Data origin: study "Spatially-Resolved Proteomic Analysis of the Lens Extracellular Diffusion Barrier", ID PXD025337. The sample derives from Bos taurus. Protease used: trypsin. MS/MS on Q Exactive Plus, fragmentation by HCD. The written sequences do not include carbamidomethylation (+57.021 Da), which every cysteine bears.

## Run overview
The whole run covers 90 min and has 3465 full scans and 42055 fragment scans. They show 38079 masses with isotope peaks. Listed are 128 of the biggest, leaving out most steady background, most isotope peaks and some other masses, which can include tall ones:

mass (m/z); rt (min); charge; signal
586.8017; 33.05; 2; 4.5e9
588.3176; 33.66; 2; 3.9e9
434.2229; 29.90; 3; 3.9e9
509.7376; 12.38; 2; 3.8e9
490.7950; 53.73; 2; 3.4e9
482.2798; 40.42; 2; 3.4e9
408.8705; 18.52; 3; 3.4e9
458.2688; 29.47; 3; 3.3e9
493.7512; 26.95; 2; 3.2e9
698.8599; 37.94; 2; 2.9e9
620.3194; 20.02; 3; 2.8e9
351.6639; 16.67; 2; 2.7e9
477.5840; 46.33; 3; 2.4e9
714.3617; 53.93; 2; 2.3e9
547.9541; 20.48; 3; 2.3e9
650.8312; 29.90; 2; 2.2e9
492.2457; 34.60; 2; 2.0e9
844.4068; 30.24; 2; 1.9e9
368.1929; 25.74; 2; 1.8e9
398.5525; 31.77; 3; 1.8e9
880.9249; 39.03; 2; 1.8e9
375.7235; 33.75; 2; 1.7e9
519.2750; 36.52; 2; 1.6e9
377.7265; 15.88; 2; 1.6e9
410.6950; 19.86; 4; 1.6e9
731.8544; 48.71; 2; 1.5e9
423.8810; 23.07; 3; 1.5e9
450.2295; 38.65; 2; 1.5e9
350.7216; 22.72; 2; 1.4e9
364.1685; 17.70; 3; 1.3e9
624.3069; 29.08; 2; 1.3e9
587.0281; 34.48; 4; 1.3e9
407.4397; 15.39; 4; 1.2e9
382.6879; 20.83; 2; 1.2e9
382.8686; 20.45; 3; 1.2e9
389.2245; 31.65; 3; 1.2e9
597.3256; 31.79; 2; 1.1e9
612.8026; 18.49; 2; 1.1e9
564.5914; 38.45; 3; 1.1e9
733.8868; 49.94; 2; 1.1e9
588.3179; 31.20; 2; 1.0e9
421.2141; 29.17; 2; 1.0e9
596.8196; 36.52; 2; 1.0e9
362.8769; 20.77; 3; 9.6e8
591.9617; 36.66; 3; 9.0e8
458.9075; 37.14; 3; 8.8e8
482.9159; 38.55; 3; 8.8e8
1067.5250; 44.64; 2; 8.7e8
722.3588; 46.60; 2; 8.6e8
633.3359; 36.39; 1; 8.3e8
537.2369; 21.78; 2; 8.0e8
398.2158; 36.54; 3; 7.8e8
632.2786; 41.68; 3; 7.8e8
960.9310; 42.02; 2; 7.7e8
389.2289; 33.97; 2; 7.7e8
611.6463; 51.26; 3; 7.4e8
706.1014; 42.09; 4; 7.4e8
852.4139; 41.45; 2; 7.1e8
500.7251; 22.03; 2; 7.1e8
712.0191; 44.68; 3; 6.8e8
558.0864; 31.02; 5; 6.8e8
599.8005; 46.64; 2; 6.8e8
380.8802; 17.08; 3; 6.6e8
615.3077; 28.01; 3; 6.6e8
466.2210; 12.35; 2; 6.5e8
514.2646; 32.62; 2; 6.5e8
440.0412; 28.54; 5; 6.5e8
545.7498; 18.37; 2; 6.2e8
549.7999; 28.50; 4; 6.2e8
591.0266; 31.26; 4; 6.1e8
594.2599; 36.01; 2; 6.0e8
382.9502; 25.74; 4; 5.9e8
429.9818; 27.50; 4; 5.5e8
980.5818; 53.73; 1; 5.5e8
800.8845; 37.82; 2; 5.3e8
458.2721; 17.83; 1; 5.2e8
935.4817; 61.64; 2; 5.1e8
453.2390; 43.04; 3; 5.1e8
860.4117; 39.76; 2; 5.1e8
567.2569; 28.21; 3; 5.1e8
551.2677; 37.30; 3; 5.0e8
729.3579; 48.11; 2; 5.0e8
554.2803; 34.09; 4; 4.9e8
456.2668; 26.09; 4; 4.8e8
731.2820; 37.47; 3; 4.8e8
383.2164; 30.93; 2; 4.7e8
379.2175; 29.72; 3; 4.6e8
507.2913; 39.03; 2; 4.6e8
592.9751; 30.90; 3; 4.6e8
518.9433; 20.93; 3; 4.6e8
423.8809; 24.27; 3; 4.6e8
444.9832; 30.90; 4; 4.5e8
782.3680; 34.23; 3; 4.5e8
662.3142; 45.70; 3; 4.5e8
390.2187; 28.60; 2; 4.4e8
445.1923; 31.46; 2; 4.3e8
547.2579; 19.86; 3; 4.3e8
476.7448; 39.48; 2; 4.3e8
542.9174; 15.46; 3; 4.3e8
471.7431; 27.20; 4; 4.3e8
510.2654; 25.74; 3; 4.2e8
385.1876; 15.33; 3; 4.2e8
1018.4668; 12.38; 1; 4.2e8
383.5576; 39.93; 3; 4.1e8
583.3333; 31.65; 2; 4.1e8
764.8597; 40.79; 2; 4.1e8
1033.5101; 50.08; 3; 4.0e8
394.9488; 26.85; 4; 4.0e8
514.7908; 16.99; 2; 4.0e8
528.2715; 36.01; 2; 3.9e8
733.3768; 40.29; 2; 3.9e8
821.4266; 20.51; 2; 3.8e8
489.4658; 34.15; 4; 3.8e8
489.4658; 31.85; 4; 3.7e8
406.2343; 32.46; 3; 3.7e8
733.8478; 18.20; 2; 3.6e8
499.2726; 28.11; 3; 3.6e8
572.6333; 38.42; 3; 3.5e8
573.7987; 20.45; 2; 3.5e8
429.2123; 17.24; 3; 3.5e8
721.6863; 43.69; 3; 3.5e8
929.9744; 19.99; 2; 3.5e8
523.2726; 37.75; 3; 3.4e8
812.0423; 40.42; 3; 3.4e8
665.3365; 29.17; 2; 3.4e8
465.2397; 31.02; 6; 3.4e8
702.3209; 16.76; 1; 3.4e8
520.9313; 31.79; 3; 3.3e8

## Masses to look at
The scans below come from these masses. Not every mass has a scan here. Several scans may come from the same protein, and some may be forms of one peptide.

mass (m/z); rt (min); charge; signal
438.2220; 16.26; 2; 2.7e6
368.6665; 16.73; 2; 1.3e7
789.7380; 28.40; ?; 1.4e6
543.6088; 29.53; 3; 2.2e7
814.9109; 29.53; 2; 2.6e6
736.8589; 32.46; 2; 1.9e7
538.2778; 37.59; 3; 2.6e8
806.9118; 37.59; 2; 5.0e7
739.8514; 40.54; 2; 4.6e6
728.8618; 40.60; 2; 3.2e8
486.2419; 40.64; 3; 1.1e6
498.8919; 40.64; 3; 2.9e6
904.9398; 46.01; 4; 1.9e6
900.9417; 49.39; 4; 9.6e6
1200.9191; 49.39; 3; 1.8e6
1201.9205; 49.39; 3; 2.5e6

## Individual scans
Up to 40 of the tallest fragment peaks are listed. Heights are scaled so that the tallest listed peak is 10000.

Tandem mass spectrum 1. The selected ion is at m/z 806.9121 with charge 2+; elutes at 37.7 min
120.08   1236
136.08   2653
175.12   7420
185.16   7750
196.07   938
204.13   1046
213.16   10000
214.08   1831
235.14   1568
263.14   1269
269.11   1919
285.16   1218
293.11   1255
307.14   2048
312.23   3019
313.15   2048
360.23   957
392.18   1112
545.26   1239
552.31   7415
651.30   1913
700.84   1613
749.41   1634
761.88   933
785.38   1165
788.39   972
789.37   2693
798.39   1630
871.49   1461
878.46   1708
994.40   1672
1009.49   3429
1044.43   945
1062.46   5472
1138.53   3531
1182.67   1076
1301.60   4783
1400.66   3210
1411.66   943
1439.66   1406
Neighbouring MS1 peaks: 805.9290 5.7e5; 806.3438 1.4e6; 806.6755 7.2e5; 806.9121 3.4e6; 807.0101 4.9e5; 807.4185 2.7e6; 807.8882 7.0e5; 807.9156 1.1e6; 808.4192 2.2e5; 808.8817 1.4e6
Candidates:
#1 VIVYEMENFQGKR (prob. 0.99)
From: Beta-crystallin B3 (CRYBB3, P19141)
Peaks accounted for: b2 at 213.16 | a2 at 185.16 | y1 at 175.12 | y10 at 1301.60 | y9 at 1138.53 | y8 at 1009.49 | y11 at 1400.66 | b3 at 312.23 | Imm-Y at 136.08 | y10++ at 651.30 | y6 at 749.41 | p-NH3++ at 798.39 | y11++ at 700.84 | VY-CO internal at 235.14 | VY internal at 263.14 | YE internal at 293.11 | Imm-F at 120.08 | VYE internal at 392.18 | y3 at 360.23

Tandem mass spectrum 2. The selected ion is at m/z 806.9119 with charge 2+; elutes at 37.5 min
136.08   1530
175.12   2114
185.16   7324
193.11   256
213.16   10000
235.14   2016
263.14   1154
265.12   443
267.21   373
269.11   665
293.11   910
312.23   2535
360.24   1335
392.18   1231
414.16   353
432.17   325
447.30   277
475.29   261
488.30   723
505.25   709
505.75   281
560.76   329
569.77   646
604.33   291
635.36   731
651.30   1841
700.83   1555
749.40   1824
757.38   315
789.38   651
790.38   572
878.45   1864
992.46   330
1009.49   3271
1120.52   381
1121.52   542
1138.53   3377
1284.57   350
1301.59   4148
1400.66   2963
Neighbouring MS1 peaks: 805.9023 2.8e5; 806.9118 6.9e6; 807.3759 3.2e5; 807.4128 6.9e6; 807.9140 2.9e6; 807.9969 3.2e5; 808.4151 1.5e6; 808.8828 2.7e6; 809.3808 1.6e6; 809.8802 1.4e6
The same precursor as scan 1 and at about the same time. Shared peaks include that scan's y3, y6, y8, y9, y10, y10++, y11 and y11++.
Candidates:
#1 VIVYEMENFQGKR (prob. 0.99)
From: Beta-crystallin B3 (CRYBB3, P19141)
Peaks accounted for: b2 at 213.16 | a2 at 185.16 | y10 at 1301.59 | y9 at 1138.53 | y8 at 1009.49 | y11 at 1400.66 | b3 at 312.23 | y1 at 175.12 | VY-CO internal at 235.14 | y7 at 878.45 | y10++ at 651.30 | y6 at 749.40 | y11++ at 700.83 | Imm-Y at 136.08 | y3 at 360.24 | VYE internal at 392.18 | VY internal at 263.14 | YE internal at 293.11 | y5 at 635.36 | y4 at 488.30 | y9++ at 569.77 | YE-CO internal at 265.12 | y9-H2O at 1120.52 | y10-NH3 at 1284.57 | y8-NH3 at 992.46 | y9-H2O++ at 560.76 | y12++ at 757.38 | b5 at 604.33 | a4 at 447.30 | b4 at 475.29

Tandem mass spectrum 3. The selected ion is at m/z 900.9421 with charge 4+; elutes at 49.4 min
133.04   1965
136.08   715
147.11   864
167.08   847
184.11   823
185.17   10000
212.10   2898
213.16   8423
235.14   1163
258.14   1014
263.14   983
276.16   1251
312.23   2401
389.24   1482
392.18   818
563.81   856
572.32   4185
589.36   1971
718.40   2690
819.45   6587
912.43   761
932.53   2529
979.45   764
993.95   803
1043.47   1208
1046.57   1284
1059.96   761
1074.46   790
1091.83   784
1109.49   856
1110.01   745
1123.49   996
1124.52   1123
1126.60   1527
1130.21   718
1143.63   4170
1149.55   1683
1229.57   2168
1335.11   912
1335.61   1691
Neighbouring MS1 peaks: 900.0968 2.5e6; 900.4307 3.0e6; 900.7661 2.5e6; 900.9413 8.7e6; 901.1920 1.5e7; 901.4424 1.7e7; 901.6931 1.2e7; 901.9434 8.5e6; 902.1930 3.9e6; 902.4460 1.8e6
Candidates:
#1 VIVYEMENFQGKRCELTAECPNLTESLLEK (prob. 0.90)
From: Beta-crystallin B3 (CRYBB3, P19141)
Peaks accounted for: a2 at 185.17 | b2 at 213.16 | y7 at 819.45 | y10++ at 572.32 | y10 at 1143.63 | PN internal at 212.10 | y6 at 718.40 | y8 at 932.53 | b3 at 312.23 | b20++ at 1229.57 | y5 at 589.36 | Imm-C(cam) at 133.04 | b22++ 13C at 1335.61 | b19++ at 1149.55 | y10-NH3 at 1126.60 | y3 at 389.24 | y9 at 1046.57 | y2 at 276.16 | VY-CO internal at 235.14 | y2-H2O at 258.14 | VY internal at 263.14 | b22++ at 1335.11 | y1 at 147.11 | y10-NH3++ at 563.81 | PN-CO internal at 184.11 | VYE internal at 392.18 | y28+++ at 1130.21 | Imm-Y at 136.08

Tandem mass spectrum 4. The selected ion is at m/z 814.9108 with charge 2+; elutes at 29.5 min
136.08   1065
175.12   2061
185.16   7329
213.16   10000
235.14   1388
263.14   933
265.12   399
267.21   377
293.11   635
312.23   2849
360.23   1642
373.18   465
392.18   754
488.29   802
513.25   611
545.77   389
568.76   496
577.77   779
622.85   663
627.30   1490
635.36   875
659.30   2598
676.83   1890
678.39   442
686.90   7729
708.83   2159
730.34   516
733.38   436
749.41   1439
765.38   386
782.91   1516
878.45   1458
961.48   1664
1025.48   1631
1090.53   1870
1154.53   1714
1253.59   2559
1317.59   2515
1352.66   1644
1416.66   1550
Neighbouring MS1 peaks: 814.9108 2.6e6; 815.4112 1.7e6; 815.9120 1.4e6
Relative to scan 1, the neutral mass is about 16.00 Da heavier. Shared peaks include that scan's b2, b3, y1, y3 and y6. Shifted by that mass, divided by the ion's charge: that scan's y8 to 1025.48, y9 to 1154.53, y10 to 1317.59, y10++ to 659.30, y11 to 1416.66.
Candidates:
#1 VIVYEM[Oxidation]ENFQGKR (prob. 0.99)
From: Beta-crystallin B3 (CRYBB3, P19141)
Peaks accounted for: b2 at 213.16 | a2 at 185.16 | b3 at 312.23 | y10++ at 659.30 | y10-CH4SO at 1253.59 | y10 at 1317.59 | y11++ at 708.83 | y1 at 175.12 | y11-CH4SO++ at 676.83 | y9-CH4SO at 1090.53 | y9 at 1154.53 | y8-CH4SO at 961.48 | y11-CH4SO at 1352.66 | y3 at 360.23 | y8 at 1025.48 | y11 at 1416.66 | p-CH4SO++ at 782.91 | y10-CH4SO++ at 627.30 | y7 at 878.45 | y6 at 749.41 | VY-CO internal at 235.14 | Imm-Y at 136.08 | VY internal at 263.14 | y5 at 635.36 | y4 at 488.29 | y9++ at 577.77 | VYE internal at 392.18 | YE internal at 293.11 | y8++ at 513.25 | y9-H2O++ at 568.76 | y12-CH4SO++ at 733.38 | YE-CO internal at 265.12 | y9-CH4SO++ at 545.77 | y12++ at 765.38

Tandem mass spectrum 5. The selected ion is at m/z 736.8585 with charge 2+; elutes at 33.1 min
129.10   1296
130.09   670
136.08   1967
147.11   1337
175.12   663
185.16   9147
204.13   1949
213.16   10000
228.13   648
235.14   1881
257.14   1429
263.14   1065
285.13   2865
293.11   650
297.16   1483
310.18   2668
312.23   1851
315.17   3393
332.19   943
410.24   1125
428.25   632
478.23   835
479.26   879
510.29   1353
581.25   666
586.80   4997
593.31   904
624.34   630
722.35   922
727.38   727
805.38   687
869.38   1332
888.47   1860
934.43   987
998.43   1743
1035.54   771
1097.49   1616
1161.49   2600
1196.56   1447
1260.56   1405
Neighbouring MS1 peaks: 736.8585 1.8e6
Relative to scan 4, this peptide measures about 156.10 Da lighter. The peaks in common include that scan's b2 and b3. Moved by the same mass: scan 4's y3 to 204.13 (y2 here), y4 to 332.19 (y3 here), y5 to 479.26 (y4 here), y6 to 593.31 (y5 here), y7 to 722.35 (y6 here).
Candidates:
#1 VIVYEM[Oxidation]ENFQGK (prob. 0.99)
From: Beta-crystallin B3 (CRYBB3, P19141)
Peaks accounted for: b2 at 213.16 | a2 at 185.16 | y3-NH3 at 315.17 | y9 at 1161.49 | Imm-Y at 136.08 | y2 at 204.13 | VY-CO internal at 235.14 | b3 at 312.23 | y8 at 998.43 | y9-CH4SO at 1097.49 | y10-CH4SO at 1196.56 | y10 at 1260.56 | y1 at 147.11 | y7 at 869.38 | y1-H2O at 129.10 | VY internal at 263.14 | y8-CH4SO at 934.43 | y3 at 332.19 | y6 at 722.35 | y5 at 593.31 | y4 at 479.26 | y7-CH4SO at 805.38 | y1-NH3 at 130.09 | y9++ at 581.25 | YE internal at 293.11

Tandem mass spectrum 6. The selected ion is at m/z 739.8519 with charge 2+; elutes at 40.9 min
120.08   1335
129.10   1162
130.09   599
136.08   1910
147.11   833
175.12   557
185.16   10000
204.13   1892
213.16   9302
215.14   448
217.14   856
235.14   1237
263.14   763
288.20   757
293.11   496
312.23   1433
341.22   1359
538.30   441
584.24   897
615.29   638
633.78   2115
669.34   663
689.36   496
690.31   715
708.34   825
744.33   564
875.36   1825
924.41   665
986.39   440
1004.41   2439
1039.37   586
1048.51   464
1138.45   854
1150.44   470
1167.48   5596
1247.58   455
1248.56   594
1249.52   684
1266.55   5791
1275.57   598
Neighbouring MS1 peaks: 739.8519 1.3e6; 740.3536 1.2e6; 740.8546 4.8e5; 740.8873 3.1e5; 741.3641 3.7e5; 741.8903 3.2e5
Against scan 5, this peptide measures about 5.99 Da heavier. Recurring here: that scan's b2, b3, y1 and y2. Shifted by that mass, divided by the ion's charge: that scan's y7 to 875.36, y8 to 1004.41, y9 to 1167.48, y9++ to 584.24, y10 to 1266.55.
Candidates:
#1 VIVYEMENFQGK plus a sodium ion in place of a proton (+21.982 Da), site not determined (prob. 0.90)
From: Beta-crystallin B3 (CRYBB3, P19141)
Peaks accounted for: a2 at 185.16 | b2 at 213.16 | y10 at 1266.55 | y9 at 1167.48 | y8 at 1004.41 | y10++ at 633.78 | Imm-Y at 136.08 | y2 at 204.13 | y7 at 875.36 | b3 at 312.23 | Imm-F at 120.08 | VY-CO internal at 235.14 | y1-H2O at 129.10 | y9++ at 584.24 | y1 at 147.11 | VY internal at 263.14 | y10-NH3 at 1249.52 | y1-NH3 at 130.09 | b10 at 1275.57 | y6 at 744.33 | YE internal at 293.11 | a10 at 1247.58

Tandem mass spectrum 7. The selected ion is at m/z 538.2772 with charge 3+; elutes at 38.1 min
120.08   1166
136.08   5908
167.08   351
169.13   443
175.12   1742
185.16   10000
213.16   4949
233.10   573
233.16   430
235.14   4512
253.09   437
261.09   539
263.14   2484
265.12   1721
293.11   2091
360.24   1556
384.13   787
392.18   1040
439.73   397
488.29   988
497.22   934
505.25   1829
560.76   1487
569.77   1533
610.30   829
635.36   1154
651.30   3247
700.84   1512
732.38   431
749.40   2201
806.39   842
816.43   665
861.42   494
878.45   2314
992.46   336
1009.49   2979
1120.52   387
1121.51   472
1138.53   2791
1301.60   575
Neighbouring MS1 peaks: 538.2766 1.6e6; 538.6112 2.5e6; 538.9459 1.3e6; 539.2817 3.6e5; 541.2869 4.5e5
The same neutral mass as scan 1, in a different charge state and at about the same time. The peaks in common include that scan's y1, y3, y6, y8, y9, y10, y10++ and y11++.
Candidates:
#1 VIVYEMENFQGKR (prob. 0.99)
From: Beta-crystallin B3 (CRYBB3, P19141)
Peaks accounted for: a2 at 185.16 | Imm-Y at 136.08 | b2 at 213.16 | VY-CO internal at 235.14 | y10++ at 651.30 | y8 at 1009.49 | y9 at 1138.53 | VY internal at 263.14 | y7 at 878.45 | y6 at 749.40 | YE internal at 293.11 | y8++ at 505.25 | y1 at 175.12 | YE-CO internal at 265.12 | y3 at 360.24 | y9++ at 569.77 | y11++ at 700.84 | y9-H2O++ at 560.76 | Imm-F at 120.08 | y5 at 635.36 | VYE internal at 392.18 | y4 at 488.29 | y10 at 1301.60 | EM-CO internal at 233.10 | EM internal at 261.09 | y7-NH3 at 861.42 | y9-NH3 at 1121.51 | y6-NH3 at 732.38 | y7++ at 439.73 | y9-H2O at 1120.52 | y8-NH3 at 992.46

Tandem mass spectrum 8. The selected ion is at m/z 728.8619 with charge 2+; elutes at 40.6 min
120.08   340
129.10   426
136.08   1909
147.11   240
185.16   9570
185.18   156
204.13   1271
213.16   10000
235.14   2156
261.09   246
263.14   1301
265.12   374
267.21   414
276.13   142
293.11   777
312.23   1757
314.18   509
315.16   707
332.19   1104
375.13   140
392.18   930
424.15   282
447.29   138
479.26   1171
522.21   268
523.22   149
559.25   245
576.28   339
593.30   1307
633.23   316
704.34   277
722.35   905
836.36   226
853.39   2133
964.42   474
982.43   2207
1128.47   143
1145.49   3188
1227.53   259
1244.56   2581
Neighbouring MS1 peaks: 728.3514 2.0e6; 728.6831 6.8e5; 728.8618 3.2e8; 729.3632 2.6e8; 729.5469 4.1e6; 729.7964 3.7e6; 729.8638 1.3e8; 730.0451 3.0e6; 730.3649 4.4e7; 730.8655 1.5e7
Compared with scan 5, this peptide measures about 15.99 Da lighter. The peaks in common include that scan's b2, b3, y1, y2, y3, y4, y5 and y6. Shifted by that mass: scan 5's y7 to 853.39, y8 to 982.43, y9 to 1145.49, y10 to 1244.56.
Candidates:
#1 VIVYEMENFQGK (prob. 0.99)
From: Beta-crystallin B3 (CRYBB3, P19141)
Peaks accounted for: b2 at 213.16 | a2 at 185.16 | y9 at 1145.49 | y10 at 1244.56 | y8 at 982.43 | VY-CO internal at 235.14 | y7 at 853.39 | Imm-Y at 136.08 | b3 at 312.23 | y5 at 593.30 | VY internal at 263.14 | y2 at 204.13 | y4 at 479.26 | y3 at 332.19 | VYE internal at 392.18 | y6 at 722.35 | YE internal at 293.11 | y3-NH3 at 315.16 | y3-H2O at 314.18 | y8-H2O at 964.42 | y1-H2O at 129.10 | YE-CO internal at 265.12 | Imm-F at 120.08 | y5-NH3 at 576.28 | YEM internal at 424.15 | y6-H2O at 704.34 | MENF internal at 522.21 | y10-NH3 at 1227.53 | EM internal at 261.09 | y1 at 147.11 | y7-NH3 at 836.36 | y9-NH3 at 1128.47 | FQ internal at 276.13 | MEN internal at 375.13

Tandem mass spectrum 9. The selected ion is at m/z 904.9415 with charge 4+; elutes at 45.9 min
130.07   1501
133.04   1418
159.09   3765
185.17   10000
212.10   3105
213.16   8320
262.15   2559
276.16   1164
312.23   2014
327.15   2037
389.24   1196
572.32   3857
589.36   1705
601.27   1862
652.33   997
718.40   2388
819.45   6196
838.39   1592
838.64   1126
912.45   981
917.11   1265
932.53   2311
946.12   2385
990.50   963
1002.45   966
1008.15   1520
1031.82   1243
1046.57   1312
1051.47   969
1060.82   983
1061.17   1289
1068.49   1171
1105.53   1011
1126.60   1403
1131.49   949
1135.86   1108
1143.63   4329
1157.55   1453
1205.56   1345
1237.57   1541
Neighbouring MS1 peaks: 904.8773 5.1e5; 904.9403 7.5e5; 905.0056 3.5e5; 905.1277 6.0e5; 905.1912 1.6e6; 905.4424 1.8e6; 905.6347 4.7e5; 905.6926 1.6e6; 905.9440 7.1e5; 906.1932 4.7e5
Compared with scan 3, this peptide measures about 16.00 Da heavier. Shared peaks include scan 3's y3, y5, y6, y7, y8, y9, y10 and y10++. Moved by the same mass, divided by the ion's charge: scan 3's b19++ to 1157.55, b20++ to 1237.57.
Candidates:
#1 VIVYEM[Oxidation]ENFQGKRCELTAECPNLTESLLEK (prob. 0.90)
From: Beta-crystallin B3 (CRYBB3, P19141)
Peaks accounted for: a2 at 185.17 | b2 at 213.16 | y7 at 819.45 | y10 at 1143.63 | y10++ at 572.32 | PN internal at 212.10 | y6 at 718.40 | y8 at 932.53 | b3 at 312.23 | y5 at 589.36 | b20++ at 1237.57 | b19++ at 1157.55 | Imm-C(cam) at 133.04 | y10-NH3 at 1126.60 | y9 at 1046.57 | y3 at 389.24 | y2 at 276.16 | y11++ at 652.33

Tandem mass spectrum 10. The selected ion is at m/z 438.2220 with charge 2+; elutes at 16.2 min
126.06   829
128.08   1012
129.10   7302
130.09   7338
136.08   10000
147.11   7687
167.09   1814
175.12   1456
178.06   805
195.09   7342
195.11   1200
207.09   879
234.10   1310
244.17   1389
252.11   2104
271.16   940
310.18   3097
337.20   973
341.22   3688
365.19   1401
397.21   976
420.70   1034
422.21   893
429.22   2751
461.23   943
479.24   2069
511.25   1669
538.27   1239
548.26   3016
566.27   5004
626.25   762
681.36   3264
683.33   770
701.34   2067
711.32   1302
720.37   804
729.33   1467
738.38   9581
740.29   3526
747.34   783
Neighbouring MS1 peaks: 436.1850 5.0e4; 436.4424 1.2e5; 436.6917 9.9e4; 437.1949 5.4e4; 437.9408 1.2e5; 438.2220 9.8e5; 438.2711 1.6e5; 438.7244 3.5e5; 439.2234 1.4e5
Candidates:
#1 HGGLGGSYK (prob. 0.99)
From: Beta-crystallin B3 (CRYBB3, P19141)
Peaks accounted for: Imm-Y at 136.08 | y8 at 738.38 | y1 at 147.11 | b2 at 195.09 | y1-NH3 at 130.09 | y1-H2O at 129.10 | b7 at 566.27 | y7 at 681.36 | y2 at 310.18 | b7-H2O at 548.26 | p-H2O++ at 429.22 | b3 at 252.11 | b6 at 479.24 | a8 at 701.34 | a2 at 167.09 | y5 at 511.25 | b8 at 729.33 | b4 at 365.19 | b3-H2O at 234.10 | b8-H2O at 711.32 | a7 at 538.27 | y3 at 397.21 | a4 at 337.20 | b6-H2O at 461.23 | b5 at 422.21 | y8-H2O at 720.37

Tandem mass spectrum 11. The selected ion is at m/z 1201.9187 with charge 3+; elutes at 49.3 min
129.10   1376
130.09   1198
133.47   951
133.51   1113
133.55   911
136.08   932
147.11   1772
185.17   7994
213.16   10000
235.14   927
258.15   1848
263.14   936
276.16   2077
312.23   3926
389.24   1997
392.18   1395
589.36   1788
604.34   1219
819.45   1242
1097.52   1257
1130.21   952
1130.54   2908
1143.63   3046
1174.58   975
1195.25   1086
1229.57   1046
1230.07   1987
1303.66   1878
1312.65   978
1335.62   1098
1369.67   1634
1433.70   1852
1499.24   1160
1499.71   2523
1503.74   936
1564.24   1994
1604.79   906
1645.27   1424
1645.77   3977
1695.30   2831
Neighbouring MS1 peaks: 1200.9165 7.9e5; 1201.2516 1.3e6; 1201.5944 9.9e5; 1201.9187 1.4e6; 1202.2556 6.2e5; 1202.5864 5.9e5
Candidates:
#1 VIVYEMENFQ[Deamidated]GKRCELTAECPNLTESLLEK with an M+2 precursor (prob. 0.60)
#2 VIVYEMEN[Deamidated]FQGKRCELTAECPNLTESLLEK with an M+2 precursor (prob. 0.30)
From: Beta-crystallin B3 (CRYBB3, P19141)
Fragments explained for the first candidate: b2 at 213.16 | a2 at 185.17 | y27++ at 1645.77 | b3 at 312.23 | y10 at 1143.63 | y28+++ at 1130.54 | y28++ at 1695.30 | y25++ at 1499.71 | y2 at 276.16 | y3 at 389.24 | y26++ at 1564.24 | b20++ at 1230.07 | y11 at 1303.66 | y2-H2O at 258.15 | y5 at 589.36 | y1 at 147.11 | y23++ at 1369.67 | VYE internal at 392.18 | y1-H2O at 129.10 | y27+++ at 1097.52 | y7 at 819.45 | b5 at 604.34 | y1-NH3 at 130.09 | b22++ at 1335.62 | p-H2O+++ at 1195.25 | y22++ at 1312.65 | y20++ at 1174.58 | VY internal at 263.14 | y13 at 1503.74 | Imm-Y at 136.08 | VY-CO internal at 235.14 | y14 at 1604.79

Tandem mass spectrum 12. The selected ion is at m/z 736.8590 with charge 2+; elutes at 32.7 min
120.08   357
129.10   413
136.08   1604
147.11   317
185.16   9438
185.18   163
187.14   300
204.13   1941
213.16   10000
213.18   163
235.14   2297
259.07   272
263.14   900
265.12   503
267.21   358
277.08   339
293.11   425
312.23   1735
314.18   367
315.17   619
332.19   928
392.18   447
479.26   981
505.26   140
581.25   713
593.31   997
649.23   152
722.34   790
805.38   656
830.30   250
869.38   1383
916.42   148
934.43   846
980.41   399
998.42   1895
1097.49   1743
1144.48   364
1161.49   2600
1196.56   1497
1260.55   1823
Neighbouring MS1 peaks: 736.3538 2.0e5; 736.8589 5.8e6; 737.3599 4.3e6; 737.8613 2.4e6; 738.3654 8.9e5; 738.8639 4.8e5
Same precursor as scan 5 and at about the same time. The peaks in common include that scan's y4, y5, y6, y7, y8, y9, y9++ and y10.
Candidates:
#1 VIVYEM[Oxidation]ENFQGK (prob. 0.99)
From: Beta-crystallin B3 (CRYBB3, P19141)
Peaks accounted for: b2 at 213.16 | a2 at 185.16 | y9 at 1161.49 | VY-CO internal at 235.14 | y2 at 204.13 | y8 at 998.42 | y10 at 1260.55 | y9-CH4SO at 1097.49 | b3 at 312.23 | Imm-Y at 136.08 | y10-CH4SO at 1196.56 | y7 at 869.38 | y5 at 593.31 | y4 at 479.26 | y3 at 332.19 | VY internal at 263.14 | y8-CH4SO at 934.43 | y6 at 722.34 | y9++ at 581.25 | y7-CH4SO at 805.38 | y3-NH3 at 315.17 | YE-CO internal at 265.12 | VYE internal at 392.18 | YE internal at 293.11 | y1-H2O at 129.10 | y8-H2O at 980.41 | y3-H2O at 314.18 | Imm-F at 120.08 | EM[Oxidation] internal at 277.08 | y1 at 147.11 | EM[Oxidation]-H2O internal at 259.07

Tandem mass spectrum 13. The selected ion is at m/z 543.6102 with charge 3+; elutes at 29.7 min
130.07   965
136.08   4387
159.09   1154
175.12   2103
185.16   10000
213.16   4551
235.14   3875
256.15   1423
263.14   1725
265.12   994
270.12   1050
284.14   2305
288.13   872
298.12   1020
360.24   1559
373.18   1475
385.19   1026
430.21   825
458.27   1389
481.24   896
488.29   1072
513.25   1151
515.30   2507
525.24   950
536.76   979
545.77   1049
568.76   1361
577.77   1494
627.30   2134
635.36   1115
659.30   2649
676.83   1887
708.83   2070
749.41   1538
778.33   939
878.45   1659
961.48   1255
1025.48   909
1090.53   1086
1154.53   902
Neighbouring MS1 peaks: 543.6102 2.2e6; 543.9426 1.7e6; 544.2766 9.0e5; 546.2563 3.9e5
The same neutral mass as scan 4, at another charge and at about the same time. Recurring here: that scan's y6, y7, y8, y8++, y9, y9++, y10++ and y11++.
Candidates:
#1 VIVYEM[Oxidation]ENFQGKR (prob. 0.99)
From: Beta-crystallin B3 (CRYBB3, P19141)
Peaks accounted for: a2 at 185.16 | b2 at 213.16 | Imm-Y at 136.08 | VY-CO internal at 235.14 | y10++ at 659.30 | y10-CH4SO++ at 627.30 | y1 at 175.12 | y11++ at 708.83 | y11-CH4SO++ at 676.83 | VY internal at 263.14 | y7 at 878.45 | y3 at 360.24 | y6 at 749.41 | y9++ at 577.77 | y9-H2O++ at 568.76 | y8-CH4SO at 961.48 | y8++ at 513.25 | y5 at 635.36 | y9-CH4SO at 1090.53 | y4 at 488.29 | y9-CH4SO++ at 545.77 | y8 at 1025.48 | y9 at 1154.53

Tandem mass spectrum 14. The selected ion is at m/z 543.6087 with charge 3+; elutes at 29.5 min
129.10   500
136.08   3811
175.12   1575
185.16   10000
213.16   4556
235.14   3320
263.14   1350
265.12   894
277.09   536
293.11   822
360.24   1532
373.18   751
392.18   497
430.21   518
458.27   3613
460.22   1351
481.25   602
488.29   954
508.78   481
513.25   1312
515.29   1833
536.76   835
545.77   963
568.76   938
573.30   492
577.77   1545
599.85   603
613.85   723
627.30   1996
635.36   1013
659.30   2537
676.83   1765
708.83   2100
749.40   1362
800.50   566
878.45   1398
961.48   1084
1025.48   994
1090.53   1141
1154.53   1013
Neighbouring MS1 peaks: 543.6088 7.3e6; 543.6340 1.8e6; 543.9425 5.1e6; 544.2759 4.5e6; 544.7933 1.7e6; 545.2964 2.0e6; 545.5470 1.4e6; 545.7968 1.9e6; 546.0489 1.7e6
The same neutral mass as scan 4, in a different charge state and at about the same time. Recurring here: scan 4's y6, y7, y8, y8++, y9, y9++, y10++ and y11++.
Candidates:
#1 VIVYEM[Oxidation]ENFQGKR (prob. 0.99)
From: Beta-crystallin B3 (CRYBB3, P19141)
Peaks accounted for: a2 at 185.16 | b2 at 213.16 | Imm-Y at 136.08 | VY-CO internal at 235.14 | y10++ at 659.30 | y11++ at 708.83 | y10-CH4SO++ at 627.30 | y11-CH4SO++ at 676.83 | y1 at 175.12 | y9++ at 577.77 | y3 at 360.24 | y7 at 878.45 | y6 at 749.40 | VY internal at 263.14 | y8++ at 513.25 | y9-CH4SO at 1090.53 | y8-CH4SO at 961.48 | y5 at 635.36 | y9 at 1154.53 | y8 at 1025.48 | y9-CH4SO++ at 545.77 | y4 at 488.29 | y9-H2O++ at 568.76 | YE-CO internal at 265.12 | YE internal at 293.11 | y8-CH4SO++ at 481.25 | EM[Oxidation] internal at 277.09 | VYE internal at 392.18

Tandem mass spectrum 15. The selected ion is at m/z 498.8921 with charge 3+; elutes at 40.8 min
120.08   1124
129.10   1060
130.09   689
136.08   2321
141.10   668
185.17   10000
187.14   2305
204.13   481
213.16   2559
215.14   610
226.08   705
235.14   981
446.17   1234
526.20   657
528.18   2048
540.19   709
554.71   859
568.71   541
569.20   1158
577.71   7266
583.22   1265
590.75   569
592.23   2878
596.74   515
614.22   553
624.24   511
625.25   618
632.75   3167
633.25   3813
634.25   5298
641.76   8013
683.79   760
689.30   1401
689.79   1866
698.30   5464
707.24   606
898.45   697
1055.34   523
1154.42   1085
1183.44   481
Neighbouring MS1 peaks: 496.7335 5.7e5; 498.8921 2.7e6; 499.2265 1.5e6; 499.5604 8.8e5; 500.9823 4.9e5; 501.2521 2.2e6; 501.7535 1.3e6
Candidates:
#1 VIVYEMENFQGK, carrying a calcium ion in place of two protons (+37.947 Da) at an undetermined site (prob. 0.40)
From: Beta-crystallin B3 (CRYBB3, P19141), if the peptide is right
Peaks accounted for: a2 at 185.17 | y10++ at 641.76 | y11++ at 698.30 | y10-H2O++ 13C at 633.25 | y10-H2O++ at 632.75 | y9++ at 592.23 | b2 at 213.16 | Imm-Y at 136.08 | y11-NH3++ at 689.79 | y11-H2O++ at 689.30 | y9-H2O++ at 583.22 | y7++ at 446.17 | Imm-F at 120.08 | y1-H2O at 129.10 | y1-NH3 at 130.09 | y2 at 204.13 | y9 at 1183.44

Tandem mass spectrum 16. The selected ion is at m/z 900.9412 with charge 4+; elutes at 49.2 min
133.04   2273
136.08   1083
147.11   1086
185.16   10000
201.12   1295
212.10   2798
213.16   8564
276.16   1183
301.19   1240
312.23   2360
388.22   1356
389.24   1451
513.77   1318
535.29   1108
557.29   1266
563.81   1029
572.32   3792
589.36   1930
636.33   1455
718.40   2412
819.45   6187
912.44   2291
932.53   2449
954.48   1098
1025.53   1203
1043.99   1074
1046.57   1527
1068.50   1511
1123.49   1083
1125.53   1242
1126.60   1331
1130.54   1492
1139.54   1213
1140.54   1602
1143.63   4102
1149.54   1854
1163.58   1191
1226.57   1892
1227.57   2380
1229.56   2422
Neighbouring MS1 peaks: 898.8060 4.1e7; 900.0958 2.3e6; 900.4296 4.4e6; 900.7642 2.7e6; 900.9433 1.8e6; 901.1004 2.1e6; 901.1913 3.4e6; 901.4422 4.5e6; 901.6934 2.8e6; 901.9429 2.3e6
Same precursor as scan 3 and at about the same time. Shared peaks include scan 3's y3, y5, y6, y7, y8, y9, y10 and y10++.
Candidates:
#1 VIVYEMENFQGKRCELTAECPNLTESLLEK (prob. 0.90)
From: Beta-crystallin B3 (CRYBB3, P19141)
Peaks accounted for: a2 at 185.16 | b2 at 213.16 | y7 at 819.45 | y10 at 1143.63 | y10++ at 572.32 | PN internal at 212.10 | y8 at 932.53 | b20++ at 1229.56 | y6 at 718.40 | b3 at 312.23 | Imm-C(cam) at 133.04 | y5 at 589.36 | b19++ at 1149.54 | b19-H2O++ at 1140.54 | y9 at 1046.57 | y3 at 389.24 | y10-NH3 at 1126.60 | SL internal at 201.12 | b9 at 1125.53 | y2 at 276.16 | y1 at 147.11 | Imm-Y at 136.08 | y10-NH3++ at 563.81
Probably mixed in: LPSNVDQSALSCSLSADGM[Oxidation]LTFSGPK/3 at m/z 900.10, with y3 at 301.19 | y4 at 388.22 | y5 at 535.29 | y6 at 636.33 | b9 at 912.44 | b10 at 1025.53 | y10 at 1068.50 | y11 at 1139.54 | y12 at 1226.57

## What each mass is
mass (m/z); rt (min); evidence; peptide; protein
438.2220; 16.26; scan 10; HGGLGGSYK; CRYBB3
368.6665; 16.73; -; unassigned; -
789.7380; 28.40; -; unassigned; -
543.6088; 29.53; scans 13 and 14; VIVYEM[Oxidation]ENFQGKR; CRYBB3
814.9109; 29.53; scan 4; VIVYEM[Oxidation]ENFQGKR; CRYBB3
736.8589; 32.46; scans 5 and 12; VIVYEM[Oxidation]ENFQGK; CRYBB3
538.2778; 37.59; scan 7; VIVYEMENFQGKR; CRYBB3
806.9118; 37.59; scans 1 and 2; VIVYEMENFQGKR; CRYBB3
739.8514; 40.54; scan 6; VIVYEMENFQGK with a sodium ion in place of a proton (+21.982 Da) (unlocalised); CRYBB3
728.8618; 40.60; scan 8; VIVYEMENFQGK; CRYBB3
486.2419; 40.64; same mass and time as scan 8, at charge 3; VIVYEMENFQGK; CRYBB3
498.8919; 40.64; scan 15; VIVYEMENFQGK and a calcium ion in place of two protons (+37.947 Da), position not fixed by the fragments (only a guess); CRYBB3, if the peptide is right
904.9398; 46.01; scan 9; VIVYEM[Oxidation]ENFQGKRCELTAECPNLTESLLEK; CRYBB3
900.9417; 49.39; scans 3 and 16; VIVYEMENFQGKRCELTAECPNLTESLLEK; CRYBB3
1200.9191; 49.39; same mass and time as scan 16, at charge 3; VIVYEMENFQGKRCELTAECPNLTESLLEK; CRYBB3
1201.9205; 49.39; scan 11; VIVYEMENFQ[Deamidated]GKRCELTAECPNLTESLLEK with an M+2 precursor (uncertain); CRYBB3

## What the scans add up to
- Scans 1, 2, 3, 4, 5, 6, 7, 8, 9, 10, 11, 12, 13, 14 and 16: 4 peptides of Beta-crystallin B3 (CRYBB3, P19141). These scans cover residues 17-55 of its 211 residues. Scan 15 may belong here too.